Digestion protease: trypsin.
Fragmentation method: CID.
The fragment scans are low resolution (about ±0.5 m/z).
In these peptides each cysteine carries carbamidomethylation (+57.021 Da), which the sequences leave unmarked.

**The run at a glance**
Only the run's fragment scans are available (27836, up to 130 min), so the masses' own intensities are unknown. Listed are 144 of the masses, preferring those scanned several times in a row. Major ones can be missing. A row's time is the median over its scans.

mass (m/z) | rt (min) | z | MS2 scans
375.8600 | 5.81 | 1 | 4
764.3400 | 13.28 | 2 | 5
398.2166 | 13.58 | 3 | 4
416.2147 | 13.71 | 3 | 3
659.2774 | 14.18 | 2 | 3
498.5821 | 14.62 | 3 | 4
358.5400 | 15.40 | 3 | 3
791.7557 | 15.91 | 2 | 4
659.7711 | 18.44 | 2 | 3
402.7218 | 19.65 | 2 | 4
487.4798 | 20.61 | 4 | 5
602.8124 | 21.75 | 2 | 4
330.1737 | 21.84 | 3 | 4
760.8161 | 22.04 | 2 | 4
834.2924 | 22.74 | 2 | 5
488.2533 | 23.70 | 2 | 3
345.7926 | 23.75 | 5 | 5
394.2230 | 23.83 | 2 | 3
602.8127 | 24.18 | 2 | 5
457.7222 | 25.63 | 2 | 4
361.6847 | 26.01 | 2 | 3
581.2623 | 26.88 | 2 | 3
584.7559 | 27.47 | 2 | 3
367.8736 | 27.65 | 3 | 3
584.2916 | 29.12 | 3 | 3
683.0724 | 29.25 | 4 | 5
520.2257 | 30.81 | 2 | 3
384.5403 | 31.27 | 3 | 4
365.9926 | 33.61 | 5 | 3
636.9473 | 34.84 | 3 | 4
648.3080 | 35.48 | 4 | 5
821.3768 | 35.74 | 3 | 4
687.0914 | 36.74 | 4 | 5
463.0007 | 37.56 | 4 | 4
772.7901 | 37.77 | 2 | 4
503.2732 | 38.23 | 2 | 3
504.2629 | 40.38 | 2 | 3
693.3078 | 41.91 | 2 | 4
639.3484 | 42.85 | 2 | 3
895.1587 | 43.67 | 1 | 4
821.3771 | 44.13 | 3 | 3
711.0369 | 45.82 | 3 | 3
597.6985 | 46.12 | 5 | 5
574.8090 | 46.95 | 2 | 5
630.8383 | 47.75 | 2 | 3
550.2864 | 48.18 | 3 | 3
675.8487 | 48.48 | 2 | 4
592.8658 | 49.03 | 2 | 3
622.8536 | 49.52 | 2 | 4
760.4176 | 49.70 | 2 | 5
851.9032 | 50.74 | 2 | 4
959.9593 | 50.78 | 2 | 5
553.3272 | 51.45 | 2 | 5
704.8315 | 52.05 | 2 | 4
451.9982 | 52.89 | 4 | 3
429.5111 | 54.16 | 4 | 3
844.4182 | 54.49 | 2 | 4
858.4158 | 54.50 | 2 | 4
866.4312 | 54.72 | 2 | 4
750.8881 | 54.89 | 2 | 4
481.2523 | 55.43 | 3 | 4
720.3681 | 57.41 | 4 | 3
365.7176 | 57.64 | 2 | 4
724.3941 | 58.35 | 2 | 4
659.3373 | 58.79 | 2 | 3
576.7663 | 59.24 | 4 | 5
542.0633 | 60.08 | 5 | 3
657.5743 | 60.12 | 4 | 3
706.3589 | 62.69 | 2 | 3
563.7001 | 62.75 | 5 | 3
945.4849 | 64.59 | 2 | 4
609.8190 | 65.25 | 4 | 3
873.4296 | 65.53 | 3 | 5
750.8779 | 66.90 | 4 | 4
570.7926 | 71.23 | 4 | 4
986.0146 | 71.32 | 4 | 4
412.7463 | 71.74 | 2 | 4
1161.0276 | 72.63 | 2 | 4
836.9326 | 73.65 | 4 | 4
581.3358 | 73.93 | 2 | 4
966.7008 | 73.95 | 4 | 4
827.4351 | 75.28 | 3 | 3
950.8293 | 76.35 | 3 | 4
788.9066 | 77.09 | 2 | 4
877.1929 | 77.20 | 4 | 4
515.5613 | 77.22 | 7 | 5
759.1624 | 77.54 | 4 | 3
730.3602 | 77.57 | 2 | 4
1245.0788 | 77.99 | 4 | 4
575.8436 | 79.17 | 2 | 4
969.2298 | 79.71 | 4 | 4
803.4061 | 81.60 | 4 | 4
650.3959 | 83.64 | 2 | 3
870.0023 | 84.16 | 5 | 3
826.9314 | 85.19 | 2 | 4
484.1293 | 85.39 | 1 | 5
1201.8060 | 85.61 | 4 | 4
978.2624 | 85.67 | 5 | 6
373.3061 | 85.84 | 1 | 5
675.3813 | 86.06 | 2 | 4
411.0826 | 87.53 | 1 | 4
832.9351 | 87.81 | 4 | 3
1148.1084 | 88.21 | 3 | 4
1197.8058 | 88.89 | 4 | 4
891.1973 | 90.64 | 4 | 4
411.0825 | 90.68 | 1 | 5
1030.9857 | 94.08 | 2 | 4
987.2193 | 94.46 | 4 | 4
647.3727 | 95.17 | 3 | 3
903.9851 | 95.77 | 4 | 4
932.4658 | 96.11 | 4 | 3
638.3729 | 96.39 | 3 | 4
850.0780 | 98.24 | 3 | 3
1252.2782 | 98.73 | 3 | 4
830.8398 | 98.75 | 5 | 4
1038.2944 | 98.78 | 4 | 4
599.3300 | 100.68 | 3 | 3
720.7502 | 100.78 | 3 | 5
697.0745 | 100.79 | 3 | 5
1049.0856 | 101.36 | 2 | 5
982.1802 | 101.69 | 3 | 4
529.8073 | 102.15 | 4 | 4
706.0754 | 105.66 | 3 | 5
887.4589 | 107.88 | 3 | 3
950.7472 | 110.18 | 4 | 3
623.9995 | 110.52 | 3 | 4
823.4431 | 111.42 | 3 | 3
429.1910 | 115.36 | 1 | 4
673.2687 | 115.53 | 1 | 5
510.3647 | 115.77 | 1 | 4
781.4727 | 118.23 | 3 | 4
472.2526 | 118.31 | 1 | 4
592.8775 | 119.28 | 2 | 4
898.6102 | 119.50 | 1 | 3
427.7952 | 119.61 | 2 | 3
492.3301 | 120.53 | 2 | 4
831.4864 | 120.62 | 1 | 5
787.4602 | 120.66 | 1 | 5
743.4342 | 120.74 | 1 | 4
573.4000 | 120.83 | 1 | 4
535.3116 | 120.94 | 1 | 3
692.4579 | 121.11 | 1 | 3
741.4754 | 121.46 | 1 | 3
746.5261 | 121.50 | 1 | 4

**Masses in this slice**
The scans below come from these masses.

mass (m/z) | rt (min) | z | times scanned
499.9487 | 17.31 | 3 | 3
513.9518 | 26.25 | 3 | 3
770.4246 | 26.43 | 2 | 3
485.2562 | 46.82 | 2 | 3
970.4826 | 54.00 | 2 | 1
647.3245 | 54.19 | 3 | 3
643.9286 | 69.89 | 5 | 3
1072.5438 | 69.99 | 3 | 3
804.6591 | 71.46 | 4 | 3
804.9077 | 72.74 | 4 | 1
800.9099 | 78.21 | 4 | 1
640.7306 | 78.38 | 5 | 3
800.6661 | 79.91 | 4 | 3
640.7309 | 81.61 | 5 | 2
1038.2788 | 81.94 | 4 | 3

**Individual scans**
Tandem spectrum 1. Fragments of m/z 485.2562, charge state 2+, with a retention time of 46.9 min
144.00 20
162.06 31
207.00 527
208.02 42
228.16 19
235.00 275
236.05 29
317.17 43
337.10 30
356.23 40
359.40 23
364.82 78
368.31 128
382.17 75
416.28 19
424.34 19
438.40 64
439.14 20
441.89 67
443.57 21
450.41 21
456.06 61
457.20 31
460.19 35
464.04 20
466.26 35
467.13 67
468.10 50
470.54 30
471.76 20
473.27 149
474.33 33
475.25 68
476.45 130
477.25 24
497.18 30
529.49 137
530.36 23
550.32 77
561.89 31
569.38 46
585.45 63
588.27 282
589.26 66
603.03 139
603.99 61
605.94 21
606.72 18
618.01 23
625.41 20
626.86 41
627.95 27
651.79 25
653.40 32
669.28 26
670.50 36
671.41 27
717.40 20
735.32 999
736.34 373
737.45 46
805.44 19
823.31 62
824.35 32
Fragment annotation: y(2) 317.17; y(3) 416.28; y(4) 473.27; y(5) 588.27; y(6) 735.32; y(6)²⁺ 368.31; b(2) 235.00; b(3) 382.17; b(4) 497.18; b(7) 823.31; y(6)-H2O 717.40; a(2) 207.00; precursor-H2O²⁺ 476.45; y(4) iso1 474.33; y(5) iso1 589.26; y(6) iso1 736.34; b(7) iso1 824.35
Candidate sequences:
* SFFDGVK(ac)K (firm, 99%)

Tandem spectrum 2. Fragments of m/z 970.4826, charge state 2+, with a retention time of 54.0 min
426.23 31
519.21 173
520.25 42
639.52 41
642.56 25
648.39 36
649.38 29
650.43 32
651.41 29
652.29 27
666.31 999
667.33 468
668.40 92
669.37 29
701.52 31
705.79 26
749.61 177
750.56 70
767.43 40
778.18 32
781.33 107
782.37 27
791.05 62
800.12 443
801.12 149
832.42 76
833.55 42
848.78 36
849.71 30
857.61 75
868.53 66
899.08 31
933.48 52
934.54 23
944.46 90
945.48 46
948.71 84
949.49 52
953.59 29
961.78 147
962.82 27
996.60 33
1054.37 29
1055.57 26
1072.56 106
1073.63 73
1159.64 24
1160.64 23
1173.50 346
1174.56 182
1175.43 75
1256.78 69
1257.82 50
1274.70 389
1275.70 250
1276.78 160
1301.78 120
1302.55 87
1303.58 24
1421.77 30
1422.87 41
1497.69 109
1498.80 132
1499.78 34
Fragment annotation: y(4) 519.21; y(5) 666.31; y(6) 781.33; y(7) 944.46; y(8) 1072.56; y(9) 1173.50; y(10) 1301.78; y(12) 1497.69; y(13)²⁺ 800.12; b(6) 639.52; b(7) 767.43; b(8) 868.53; b(9) 996.60; b(10) 1159.64; b(11) 1274.70; b(12) 1421.77; y(5)-H2O 648.39; y(8)-H2O 1054.37; b(11)-H2O 1256.78; y(12)²⁺ or b(7)-H2O 749.61; precursor-H2O²⁺ 961.78; y(4) iso1 520.25; y(5) iso1 667.33; y(6) iso1 782.37; y(7) iso1 945.48; y(8) iso1 1073.63; y(9) iso1 1174.56; b(11)-H2O iso1 1257.82; b(11) iso1 1275.70
Candidate sequences:
* LLDTPVKTQYDFPSCR (firm, 99%)

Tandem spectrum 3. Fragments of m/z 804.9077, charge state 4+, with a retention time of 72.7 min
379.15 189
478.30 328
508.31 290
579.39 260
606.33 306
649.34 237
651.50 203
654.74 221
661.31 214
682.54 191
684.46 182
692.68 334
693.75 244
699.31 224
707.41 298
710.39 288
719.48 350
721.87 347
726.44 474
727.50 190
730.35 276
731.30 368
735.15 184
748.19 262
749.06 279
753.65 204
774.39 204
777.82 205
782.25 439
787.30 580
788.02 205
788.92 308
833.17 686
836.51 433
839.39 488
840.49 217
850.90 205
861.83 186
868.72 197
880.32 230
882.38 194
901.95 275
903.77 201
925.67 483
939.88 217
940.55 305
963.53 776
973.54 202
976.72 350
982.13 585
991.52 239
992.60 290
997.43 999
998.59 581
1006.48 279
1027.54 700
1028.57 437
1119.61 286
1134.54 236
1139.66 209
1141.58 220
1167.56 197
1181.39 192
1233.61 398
Fragment annotation: y(4) 508.31; y(5) 579.39; y(6) 726.44; y(7) 839.39; y(8) 940.55; y(9) 1027.54; b(12)²⁺ 684.46; b(13)²⁺ 749.06; b(24)³⁺ 903.77; b(9) or y(26)³⁺ 997.43; y(6) iso1 727.50; y(7) iso1 840.49; y(9) iso1 1028.57
Candidate sequences:
* LLGDDPKEEEKLESHLQNLSTLM(ox)APTYK as its M+1 isotope (speculative, 35%)
* LLGDDPKEEEKLESHLQ(deam)NLSTLM(ox)APTYK (speculative, 25%)
* LLGDDPKEEEKLESHLQN(deam)LSTLM(ox)APTYK (speculative, 20%)

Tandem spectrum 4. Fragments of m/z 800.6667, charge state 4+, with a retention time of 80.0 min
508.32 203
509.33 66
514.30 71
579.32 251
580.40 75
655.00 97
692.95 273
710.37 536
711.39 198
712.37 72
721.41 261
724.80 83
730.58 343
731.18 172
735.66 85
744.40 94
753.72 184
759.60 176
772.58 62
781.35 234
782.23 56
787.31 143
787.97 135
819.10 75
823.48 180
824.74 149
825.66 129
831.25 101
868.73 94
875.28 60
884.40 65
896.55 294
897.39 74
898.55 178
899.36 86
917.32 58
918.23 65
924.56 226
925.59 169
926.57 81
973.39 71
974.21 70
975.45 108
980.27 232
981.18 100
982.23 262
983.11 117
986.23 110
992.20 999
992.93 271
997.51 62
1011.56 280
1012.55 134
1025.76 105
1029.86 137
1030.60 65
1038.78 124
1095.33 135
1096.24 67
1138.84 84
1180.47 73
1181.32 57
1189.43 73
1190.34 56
Fragment annotation: y(4) 508.32; y(5) 579.32; y(6) 710.37; y(7) 823.48; y(8) 924.56; y(9) 1011.56; y(26)³⁺ 992.20; b(5) 514.30; b(9) 997.51; b(18)²⁺ 1038.78; b(19)²⁺ 1095.33; b(19)³⁺ 730.58; b(20)²⁺ 1138.84; b(21)²⁺ 1189.43; b(7)-H2O 721.41; y(4) iso1 509.33; y(5) iso1 580.40; y(6) iso1 711.39; y(8) iso1 925.59; y(9) iso1 1012.55
Candidate sequences:
* LLGDDPKEEEKLESHLQNLSTLMAPTYK (good, 90%)

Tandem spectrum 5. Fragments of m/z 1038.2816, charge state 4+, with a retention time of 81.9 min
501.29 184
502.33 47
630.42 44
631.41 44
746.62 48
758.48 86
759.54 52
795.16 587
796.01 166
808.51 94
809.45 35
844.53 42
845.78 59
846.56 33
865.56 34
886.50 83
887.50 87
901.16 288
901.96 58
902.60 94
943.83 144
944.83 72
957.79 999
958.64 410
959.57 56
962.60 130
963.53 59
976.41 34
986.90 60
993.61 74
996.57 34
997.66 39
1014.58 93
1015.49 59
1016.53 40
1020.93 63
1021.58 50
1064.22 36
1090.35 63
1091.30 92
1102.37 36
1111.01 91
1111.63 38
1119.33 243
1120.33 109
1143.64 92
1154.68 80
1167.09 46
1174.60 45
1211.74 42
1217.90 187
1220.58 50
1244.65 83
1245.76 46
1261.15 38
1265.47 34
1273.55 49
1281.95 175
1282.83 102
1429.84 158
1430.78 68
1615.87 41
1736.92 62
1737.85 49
Fragment annotation: y(5) 501.29; y(6) 630.42; y(7) 758.48; y(8) 886.50; y(9) 1014.58; y(10) 1143.64; y(11) 1244.65; y(13) 1429.84; y(14) 1615.87; y(15)²⁺ 865.56; y(20)²⁺ 1119.33; y(23)²⁺ 1281.95; b(8) 962.60; b(13)²⁺ 795.16; b(14)²⁺ 844.53; b(15)²⁺ 901.16; b(16)²⁺ 957.79; b(19)²⁺ 1090.35; y(9)-H2O 996.57; y(24)-H2O³⁺ or y(24)-NH3³⁺ 887.50; y(7) iso1 759.54; b(8) iso1 963.53; y(9) iso1 1015.49; y(11) iso1 1245.76; y(13) iso1 1430.78
Candidate sequences:
* YRAEELAEERILDVLIPPAKNNWGQTEQQQEPSAAR (firm, 99%)

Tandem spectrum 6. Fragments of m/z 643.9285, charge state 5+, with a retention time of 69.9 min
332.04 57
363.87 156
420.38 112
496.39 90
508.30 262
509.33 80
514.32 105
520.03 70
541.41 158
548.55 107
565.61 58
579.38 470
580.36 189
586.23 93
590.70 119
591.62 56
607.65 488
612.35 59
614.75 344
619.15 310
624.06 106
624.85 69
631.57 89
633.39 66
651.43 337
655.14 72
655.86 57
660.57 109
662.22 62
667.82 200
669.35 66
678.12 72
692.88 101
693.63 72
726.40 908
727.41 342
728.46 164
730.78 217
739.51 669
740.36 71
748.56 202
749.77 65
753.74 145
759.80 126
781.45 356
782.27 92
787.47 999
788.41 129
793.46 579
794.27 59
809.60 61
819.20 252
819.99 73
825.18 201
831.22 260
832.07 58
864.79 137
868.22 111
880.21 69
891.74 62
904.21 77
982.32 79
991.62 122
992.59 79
Compared with scan 4, the neutral mass is about 15.97 Da heavier. The peaks in common include that scan's b(5), y(4) and y(5). Moved by the same mass: scan 4's y(6) to 726.40.
Fragment annotation: y(4) 508.30; y(5) 579.38; y(6) 726.40; y(6)²⁺ 363.87; y(7)²⁺ 420.38; y(13)²⁺ 748.56; b(5) 514.32; b(7) 739.51; b(18)³⁺ 692.88; b(21)³⁺ 793.46; y(4) iso1 509.33; y(5) iso1 580.36; y(6) iso1 727.41; b(7) iso1 740.36
Candidate sequences:
* LLGDDPKEEEKLESHLQNLSTLM(ox)APTYK (firm, 99%)

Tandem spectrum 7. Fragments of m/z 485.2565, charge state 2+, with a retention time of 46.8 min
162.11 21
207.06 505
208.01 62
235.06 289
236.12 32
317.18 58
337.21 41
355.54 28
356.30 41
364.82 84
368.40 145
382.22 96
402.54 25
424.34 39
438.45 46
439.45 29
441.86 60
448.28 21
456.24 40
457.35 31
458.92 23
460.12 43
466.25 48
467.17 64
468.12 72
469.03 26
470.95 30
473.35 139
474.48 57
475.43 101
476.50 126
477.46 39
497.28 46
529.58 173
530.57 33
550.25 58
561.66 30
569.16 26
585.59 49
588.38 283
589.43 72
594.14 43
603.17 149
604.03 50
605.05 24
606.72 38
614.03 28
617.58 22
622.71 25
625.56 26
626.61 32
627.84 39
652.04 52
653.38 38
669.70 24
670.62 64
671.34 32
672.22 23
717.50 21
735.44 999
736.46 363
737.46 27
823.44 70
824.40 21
Same precursor as scan 1 and at about the same time. Recurring here: scan 1's b(3), b(4), b(7), y(2), y(4), y(5), y(6) and y(6)²⁺.
Fragment annotation: y(2) 317.18; y(4) 473.35; y(5) 588.38; y(6) 735.44; y(6)²⁺ 368.40; b(2) 235.06; b(3) 382.22; b(4) 497.28; b(6) 653.38; b(7) 823.44; y(6)-H2O 717.50; a(2) 207.06; precursor-H2O²⁺ 476.50; y(4) iso1 474.48; y(5) iso1 589.43; y(6) iso1 736.46; b(7) iso1 824.40
Candidate sequences:
* SFFDGVK(ac)K (firm, 98%)

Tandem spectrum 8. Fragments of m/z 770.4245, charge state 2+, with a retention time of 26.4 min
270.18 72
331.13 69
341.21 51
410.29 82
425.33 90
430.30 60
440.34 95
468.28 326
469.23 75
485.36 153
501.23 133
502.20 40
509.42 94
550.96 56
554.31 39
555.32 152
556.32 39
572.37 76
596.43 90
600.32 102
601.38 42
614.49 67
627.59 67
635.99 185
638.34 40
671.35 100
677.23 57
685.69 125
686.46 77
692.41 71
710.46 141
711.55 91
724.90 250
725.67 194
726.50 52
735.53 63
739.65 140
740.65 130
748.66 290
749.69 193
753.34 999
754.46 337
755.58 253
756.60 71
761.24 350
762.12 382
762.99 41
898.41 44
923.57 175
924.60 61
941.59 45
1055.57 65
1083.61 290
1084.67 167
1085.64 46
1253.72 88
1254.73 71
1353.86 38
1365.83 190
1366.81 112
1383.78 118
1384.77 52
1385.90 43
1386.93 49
Fragment annotation: y(2) 331.13; y(4) 485.36; y(9)²⁺ 550.96; y(10)²⁺ 635.99; y(11)²⁺ 685.69; b(3) 270.18; b(4) 440.34; b(5) 600.32; b(9) 1055.57; b(12) 1365.83; y(4)-NH3 468.28; y(5)-H2O 554.31; y(5)-NH3 555.32; y(8)-NH3 923.57; y(9)-NH3 1083.61; y(10)-NH3 1253.72; b(6)-NH3 or y(7)-NH3 753.34; precursor-H2O²⁺ 761.24; y(4)-NH3 iso1 469.23; y(5)-NH3 iso1 556.32; b(5) iso1 601.38; y(8)-NH3 iso1 924.60; y(9)-NH3 iso1 1084.67; y(10)-NH3 iso1 1254.73; b(12) iso1 1366.81
Candidate sequences:
* AVVK(ac)CK(ac)PTSPGRR (firm, 99%)

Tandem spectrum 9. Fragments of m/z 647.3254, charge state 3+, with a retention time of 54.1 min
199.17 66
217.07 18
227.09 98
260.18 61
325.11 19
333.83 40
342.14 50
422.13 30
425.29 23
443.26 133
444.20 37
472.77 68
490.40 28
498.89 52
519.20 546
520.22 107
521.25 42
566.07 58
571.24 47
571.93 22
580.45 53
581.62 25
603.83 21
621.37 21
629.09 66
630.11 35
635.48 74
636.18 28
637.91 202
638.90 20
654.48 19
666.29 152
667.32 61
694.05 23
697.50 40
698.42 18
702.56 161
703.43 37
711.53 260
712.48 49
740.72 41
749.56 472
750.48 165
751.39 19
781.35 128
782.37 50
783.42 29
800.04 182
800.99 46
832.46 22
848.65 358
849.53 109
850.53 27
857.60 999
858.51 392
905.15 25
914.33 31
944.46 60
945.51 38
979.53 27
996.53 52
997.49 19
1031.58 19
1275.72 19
Same neutral mass as scan 2, at another charge and at about the same time. The peaks in common include scan 2's b(9), y(4), y(5), y(6), y(7) and y(13)²⁺.
Fragment annotation: y(3) 422.13; y(4) 519.20; y(4)²⁺ 260.18; y(5) 666.29; y(5)²⁺ 333.83; y(6) 781.35; y(7) 944.46; y(7)²⁺ 472.77; y(12)²⁺ 749.56; y(13)²⁺ 800.04; y(14)²⁺ 857.60; b(2) 227.09; b(3) 342.14; b(4) 443.26; b(9) 996.53; b(9)²⁺ 498.89; b(10)²⁺ 580.45; b(11)²⁺ 637.91; b(12)²⁺ 711.53; y(14)-H2O²⁺ 848.65; b(4)-H2O 425.29; b(6)-H2O 621.37; b(9)-NH3 979.53; b(12)-H2O²⁺ 702.56; a(2) 199.17; b(4) iso1 444.20; y(4) iso1 520.22; y(5) iso1 667.32; y(6) iso1 782.37; y(7) iso1 945.51; b(9) iso1 997.49
Candidate sequences:
* LLDTPVKTQYDFPSCR (firm, 99%)

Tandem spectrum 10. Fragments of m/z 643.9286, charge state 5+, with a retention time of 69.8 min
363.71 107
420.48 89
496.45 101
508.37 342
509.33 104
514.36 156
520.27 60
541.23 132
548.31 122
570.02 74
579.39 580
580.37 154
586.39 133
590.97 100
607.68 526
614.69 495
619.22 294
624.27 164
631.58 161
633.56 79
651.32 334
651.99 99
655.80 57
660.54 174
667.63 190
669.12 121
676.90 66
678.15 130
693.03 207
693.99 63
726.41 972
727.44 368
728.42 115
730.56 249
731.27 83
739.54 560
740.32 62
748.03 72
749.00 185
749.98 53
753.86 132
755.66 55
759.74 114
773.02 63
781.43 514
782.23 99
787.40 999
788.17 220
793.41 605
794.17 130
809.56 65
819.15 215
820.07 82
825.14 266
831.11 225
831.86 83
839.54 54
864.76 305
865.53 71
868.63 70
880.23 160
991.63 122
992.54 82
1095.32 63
Same precursor as scan 6 and at about the same time. The peaks in common include that scan's b(7), b(18)³⁺, b(21)³⁺, y(4), y(5), y(6), y(6)²⁺ and y(7)²⁺.
Fragment annotation: y(4) 508.37; y(5) 579.39; y(6) 726.41; y(6)²⁺ 363.71; y(7) 839.54; y(7)²⁺ 420.48; b(5) 514.36; b(7) 739.54; b(8) 868.63; b(18)³⁺ 693.03; b(19)²⁺ 1095.32; b(20)³⁺ 759.74; b(21)³⁺ 793.41; b(22)³⁺ 831.11; y(4) iso1 509.33; y(5) iso1 580.37; y(6) iso1 727.44
Candidate sequences:
* LLGDDPKEEEKLESHLQNLSTLM(ox)APTYK (good, 90%)

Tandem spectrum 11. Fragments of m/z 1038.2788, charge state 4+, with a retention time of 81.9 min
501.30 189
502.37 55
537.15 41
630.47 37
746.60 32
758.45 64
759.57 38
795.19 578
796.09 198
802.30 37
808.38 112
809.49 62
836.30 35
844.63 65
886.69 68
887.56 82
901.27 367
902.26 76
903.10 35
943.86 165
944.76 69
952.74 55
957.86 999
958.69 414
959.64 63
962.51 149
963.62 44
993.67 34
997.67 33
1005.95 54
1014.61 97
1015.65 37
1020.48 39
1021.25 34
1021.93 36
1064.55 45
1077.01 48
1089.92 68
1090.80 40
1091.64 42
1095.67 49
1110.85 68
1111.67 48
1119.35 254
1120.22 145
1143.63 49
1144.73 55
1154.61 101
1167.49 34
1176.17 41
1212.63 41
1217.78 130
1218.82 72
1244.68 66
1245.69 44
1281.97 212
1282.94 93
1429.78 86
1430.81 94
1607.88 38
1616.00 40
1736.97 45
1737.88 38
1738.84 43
Same precursor as scan 5 and at about the same time. The peaks in common include scan 5's y(6), y(7), y(9), y(10), y(11), y(13), y(20)²⁺ and y(23)²⁺.
Fragment annotation: y(5) 501.30; y(6) 630.47; y(7) 758.45; y(9) 1014.61; y(10) 1143.63; y(11) 1244.68; y(13) 1429.78; y(20)²⁺ 1119.35; y(23)²⁺ 1281.97; b(8) 962.51; b(9) 1091.64; b(13)²⁺ 795.19; b(14)²⁺ 844.63; b(15)²⁺ 901.27; b(16)²⁺ 957.86; b(20)²⁺ 1154.61; y(24)-H2O³⁺ or y(24)-NH3³⁺ 887.56; y(7) iso1 759.57; b(8) iso1 963.62; y(9) iso1 1015.65; y(11) iso1 1245.69; y(13) iso1 1430.81
Candidate sequences:
* YRAEELAEERILDVLIPPAKNNWGQTEQQQEPSAAR (firm, 99%)

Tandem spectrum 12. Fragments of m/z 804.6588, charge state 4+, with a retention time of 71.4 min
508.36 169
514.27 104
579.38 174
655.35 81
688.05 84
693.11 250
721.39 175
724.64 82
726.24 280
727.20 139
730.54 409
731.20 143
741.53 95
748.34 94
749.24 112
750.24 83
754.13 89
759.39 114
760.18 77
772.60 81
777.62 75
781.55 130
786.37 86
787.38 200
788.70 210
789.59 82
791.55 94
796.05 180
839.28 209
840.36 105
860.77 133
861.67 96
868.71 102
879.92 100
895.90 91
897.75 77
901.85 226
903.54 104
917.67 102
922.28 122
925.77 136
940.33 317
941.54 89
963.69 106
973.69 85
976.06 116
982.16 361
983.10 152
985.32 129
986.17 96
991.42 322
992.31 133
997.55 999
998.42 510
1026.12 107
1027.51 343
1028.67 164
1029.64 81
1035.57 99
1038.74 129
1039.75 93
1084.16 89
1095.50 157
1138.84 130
The same neutral mass as scan 6, at another charge, but 2 min later. The peaks in common include scan 6's b(5), y(4), y(5) and y(6).
Fragment annotation: y(4) 508.36; y(5) 579.38; y(6) 726.24; y(7) 839.28; y(8) 940.33; y(9) 1027.51; b(5) 514.27; b(9) 997.55; b(16)²⁺ 917.67; b(18)²⁺ 1038.74; b(19)³⁺ 730.54; b(20)²⁺ 1138.84; b(7)-H2O 721.39; y(15)²⁺ or b(15)²⁺ 860.77; y(6) iso1 727.20; y(7) iso1 840.36; b(9) iso1 998.42; y(9) iso1 1028.67
Candidate sequences:
* LLGDDPKEEEKLESHLQNLSTLM(ox)APTYK (good, 90%)

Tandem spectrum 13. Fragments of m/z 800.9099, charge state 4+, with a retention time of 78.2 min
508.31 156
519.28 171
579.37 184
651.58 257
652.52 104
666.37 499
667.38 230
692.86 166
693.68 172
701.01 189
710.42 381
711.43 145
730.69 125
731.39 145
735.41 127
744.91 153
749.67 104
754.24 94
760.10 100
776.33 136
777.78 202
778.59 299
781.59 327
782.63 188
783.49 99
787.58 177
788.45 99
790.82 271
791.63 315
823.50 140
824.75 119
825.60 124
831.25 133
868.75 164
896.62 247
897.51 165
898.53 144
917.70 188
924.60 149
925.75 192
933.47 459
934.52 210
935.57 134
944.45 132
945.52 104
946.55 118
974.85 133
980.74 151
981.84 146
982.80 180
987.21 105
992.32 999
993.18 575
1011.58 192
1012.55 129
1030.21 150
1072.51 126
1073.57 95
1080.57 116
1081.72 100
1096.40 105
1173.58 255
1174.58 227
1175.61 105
Fragment annotation: y(4) 508.31; y(5) 579.37; y(6) 710.42; y(7) 823.50; y(8) 924.60; y(9) 1011.58; y(26)³⁺ 992.32; y(6) iso1 711.43; y(9) iso1 1012.55
Candidate sequences:
* LLGDDPKEEEKLESHLQNLSTLMAPTYK as its M+1 isotope (fair, 75%)
* LLGDDPKEEEKLESHLQ(deam)NLSTLMAPTYK (speculative, 10%)

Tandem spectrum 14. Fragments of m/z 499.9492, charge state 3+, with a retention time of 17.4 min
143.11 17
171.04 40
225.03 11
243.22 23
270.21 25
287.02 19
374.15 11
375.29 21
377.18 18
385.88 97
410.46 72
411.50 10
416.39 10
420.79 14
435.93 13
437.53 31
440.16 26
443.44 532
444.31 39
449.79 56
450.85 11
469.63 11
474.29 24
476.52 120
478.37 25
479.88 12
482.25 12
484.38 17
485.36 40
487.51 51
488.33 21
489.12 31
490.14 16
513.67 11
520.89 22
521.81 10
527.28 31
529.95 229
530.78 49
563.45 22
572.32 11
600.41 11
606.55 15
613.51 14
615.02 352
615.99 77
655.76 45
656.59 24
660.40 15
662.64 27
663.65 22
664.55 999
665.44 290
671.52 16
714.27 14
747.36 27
Against scan 8, the neutral mass is about 42.01 Da lighter. Shared peaks include that scan's b(3), b(4) and y(4). Shifted by that mass, divided by the ion's charge: scan 8's y(9)²⁺ to 529.95, y(10)²⁺ to 615.02, y(11)²⁺ to 664.55.
Fragment annotation: y(4) 485.36; y(7)²⁺ 385.88; y(8)²⁺ 449.79; y(9)²⁺ 529.95; y(10)²⁺ 615.02; y(11)²⁺ 664.55; y(11)³⁺ 443.44; y(12)³⁺ 476.52; b(2) 171.04; b(3) 270.21; b(4) 440.16; b(12)²⁺ 662.64
Candidate sequences:
* AVVK(ac)CKPTSPGRR (firm, 99%)

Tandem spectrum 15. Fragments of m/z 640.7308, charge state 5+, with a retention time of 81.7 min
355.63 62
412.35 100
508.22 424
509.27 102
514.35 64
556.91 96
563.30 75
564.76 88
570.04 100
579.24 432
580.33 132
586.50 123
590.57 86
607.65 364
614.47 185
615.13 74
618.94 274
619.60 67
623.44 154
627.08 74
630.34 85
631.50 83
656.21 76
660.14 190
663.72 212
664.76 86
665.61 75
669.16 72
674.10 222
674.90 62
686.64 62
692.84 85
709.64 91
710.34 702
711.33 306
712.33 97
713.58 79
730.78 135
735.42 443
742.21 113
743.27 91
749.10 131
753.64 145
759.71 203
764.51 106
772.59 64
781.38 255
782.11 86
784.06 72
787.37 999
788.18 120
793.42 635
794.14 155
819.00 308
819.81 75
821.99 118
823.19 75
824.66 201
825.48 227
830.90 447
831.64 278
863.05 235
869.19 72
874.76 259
The same neutral mass as scan 4, in a different charge state, but 2 min later. Shared peaks include that scan's b(5), y(4), y(5) and y(6).
Fragment annotation: y(4) 508.22; y(5) 579.24; y(6) 710.34; y(6)²⁺ 355.63; y(7)²⁺ 412.35; y(19)³⁺ 735.42; b(5) 514.35; b(13)²⁺ 749.10; b(21)³⁺ 793.42; b(22)³⁺ 830.90; y(4) iso1 509.27; y(5) iso1 580.33; y(6) iso1 711.33
Candidate sequences:
* LLGDDPKEEEKLESHLQNLSTLMAPTYK (good, 90%)

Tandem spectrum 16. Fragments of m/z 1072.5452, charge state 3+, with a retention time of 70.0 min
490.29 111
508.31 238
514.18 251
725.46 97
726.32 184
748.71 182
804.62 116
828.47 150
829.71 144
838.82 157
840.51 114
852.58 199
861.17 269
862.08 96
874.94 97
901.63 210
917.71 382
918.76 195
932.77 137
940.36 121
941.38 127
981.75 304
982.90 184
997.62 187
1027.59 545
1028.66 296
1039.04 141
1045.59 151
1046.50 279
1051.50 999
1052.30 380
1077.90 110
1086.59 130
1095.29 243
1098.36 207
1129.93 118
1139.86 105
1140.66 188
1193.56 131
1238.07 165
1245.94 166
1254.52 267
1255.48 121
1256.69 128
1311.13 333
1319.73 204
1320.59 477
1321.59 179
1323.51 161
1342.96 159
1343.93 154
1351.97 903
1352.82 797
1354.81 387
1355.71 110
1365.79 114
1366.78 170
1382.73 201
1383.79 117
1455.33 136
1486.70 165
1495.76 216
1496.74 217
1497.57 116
The same neutral mass as scan 10, in a different charge state and at about the same time. Shared peaks include that scan's b(5), b(19)²⁺, y(4) and y(6).
Fragment annotation: y(4) 508.31; y(6) 726.32; y(8) 940.36; y(9) 1027.59; y(10) 1140.66; y(12) 1382.73; y(13) 1495.76; y(18)²⁺ 1045.59; y(23)²⁺ 1351.97; b(5) 514.18; b(13) 1496.74; b(15)²⁺ 861.17; b(16)²⁺ 917.71; b(19)²⁺ 1095.29; b(22)²⁺ 1245.94; b(24)²⁺ 1354.81; y(4)-H2O 490.29; y(17)²⁺ or b(17)²⁺ 981.75; b(11) or y(11) 1254.52; y(9) iso1 1028.66; y(12) iso1 1383.79; b(13) iso1 1497.57
Candidate sequences:
* LLGDDPKEEEKLESHLQNLSTLM(ox)APTYK (good, 90%)

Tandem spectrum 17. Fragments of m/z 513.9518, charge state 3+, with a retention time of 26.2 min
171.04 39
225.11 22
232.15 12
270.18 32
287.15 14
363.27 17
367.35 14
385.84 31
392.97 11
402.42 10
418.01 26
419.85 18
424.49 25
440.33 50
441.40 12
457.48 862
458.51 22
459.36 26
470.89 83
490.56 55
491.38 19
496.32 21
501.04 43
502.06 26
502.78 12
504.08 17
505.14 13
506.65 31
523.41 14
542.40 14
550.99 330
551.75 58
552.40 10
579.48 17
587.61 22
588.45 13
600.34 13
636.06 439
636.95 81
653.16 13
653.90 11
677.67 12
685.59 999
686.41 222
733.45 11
The same neutral mass as scan 8, at another charge and at about the same time. The peaks in common include that scan's b(3), b(4), y(9)²⁺, y(10)²⁺ and y(11)²⁺.
Fragment annotation: y(8)²⁺ 470.89; y(9)²⁺ 550.99; y(10)²⁺ 636.06; y(11)²⁺ 685.59; y(11)³⁺ 457.48; b(2) 171.04; b(3) 270.18; b(4) 440.33; b(4) iso1 441.40
Candidate sequences:
* AVVK(ac)CK(ac)PTSPGRR (good, 90%)

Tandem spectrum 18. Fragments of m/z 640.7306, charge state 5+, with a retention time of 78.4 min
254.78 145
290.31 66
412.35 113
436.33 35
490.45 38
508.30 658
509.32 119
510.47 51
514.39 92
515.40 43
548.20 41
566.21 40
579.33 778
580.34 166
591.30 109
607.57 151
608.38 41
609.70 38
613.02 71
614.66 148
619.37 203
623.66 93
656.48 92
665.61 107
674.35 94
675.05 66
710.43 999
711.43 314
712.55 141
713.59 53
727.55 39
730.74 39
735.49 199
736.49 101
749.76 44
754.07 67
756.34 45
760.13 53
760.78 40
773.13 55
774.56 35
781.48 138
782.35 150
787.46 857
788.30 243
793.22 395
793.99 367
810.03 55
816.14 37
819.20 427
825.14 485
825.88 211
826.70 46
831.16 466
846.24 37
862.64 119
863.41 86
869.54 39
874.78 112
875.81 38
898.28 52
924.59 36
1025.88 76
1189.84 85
Same precursor as scan 15, but 3 min earlier. The peaks in common include that scan's b(5), b(21)³⁺, b(22)³⁺, y(4), y(5), y(6), y(7)²⁺ and y(19)³⁺.
Fragment annotation: y(4) 508.30; y(4)²⁺ 254.78; y(5) 579.33; y(5)²⁺ 290.31; y(6) 710.43; y(7)²⁺ 412.35; y(8) 924.59; y(19)³⁺ 735.49; b(5) 514.39; b(21)³⁺ 793.22; b(22)³⁺ 831.16; b(23)³⁺ 874.78; y(4) iso1 509.32; y(5) iso1 580.34; y(6) iso1 711.43
Candidate sequences:
* LLGDDPKEEEKLESHLQNLSTLMAPTYK (good, 90%)

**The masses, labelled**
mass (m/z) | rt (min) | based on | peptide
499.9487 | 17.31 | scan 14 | AVVK(ac)CKPTSPGRR
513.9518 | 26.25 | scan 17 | AVVK(ac)CK(ac)PTSPGRR
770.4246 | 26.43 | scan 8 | AVVK(ac)CK(ac)PTSPGRR
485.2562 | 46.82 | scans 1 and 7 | SFFDGVK(ac)K
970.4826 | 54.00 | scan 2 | LLDTPVKTQYDFPSCR
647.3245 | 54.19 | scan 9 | LLDTPVKTQYDFPSCR
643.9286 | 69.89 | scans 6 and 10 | LLGDDPKEEEKLESHLQNLSTLM(ox)APTYK
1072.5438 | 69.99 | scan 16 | LLGDDPKEEEKLESHLQNLSTLM(ox)APTYK
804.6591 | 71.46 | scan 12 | LLGDDPKEEEKLESHLQNLSTLM(ox)APTYK
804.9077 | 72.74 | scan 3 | LLGDDPKEEEKLESHLQNLSTLM(ox)APTYK as its M+1 isotope (only a guess)
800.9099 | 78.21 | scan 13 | LLGDDPKEEEKLESHLQNLSTLMAPTYK as its M+1 isotope (uncertain)
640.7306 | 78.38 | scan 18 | LLGDDPKEEEKLESHLQNLSTLMAPTYK
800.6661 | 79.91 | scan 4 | LLGDDPKEEEKLESHLQNLSTLMAPTYK
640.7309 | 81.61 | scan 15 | LLGDDPKEEEKLESHLQNLSTLMAPTYK
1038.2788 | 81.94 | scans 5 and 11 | YRAEELAEERILDVLIPPAKNNWGQTEQQQEPSAAR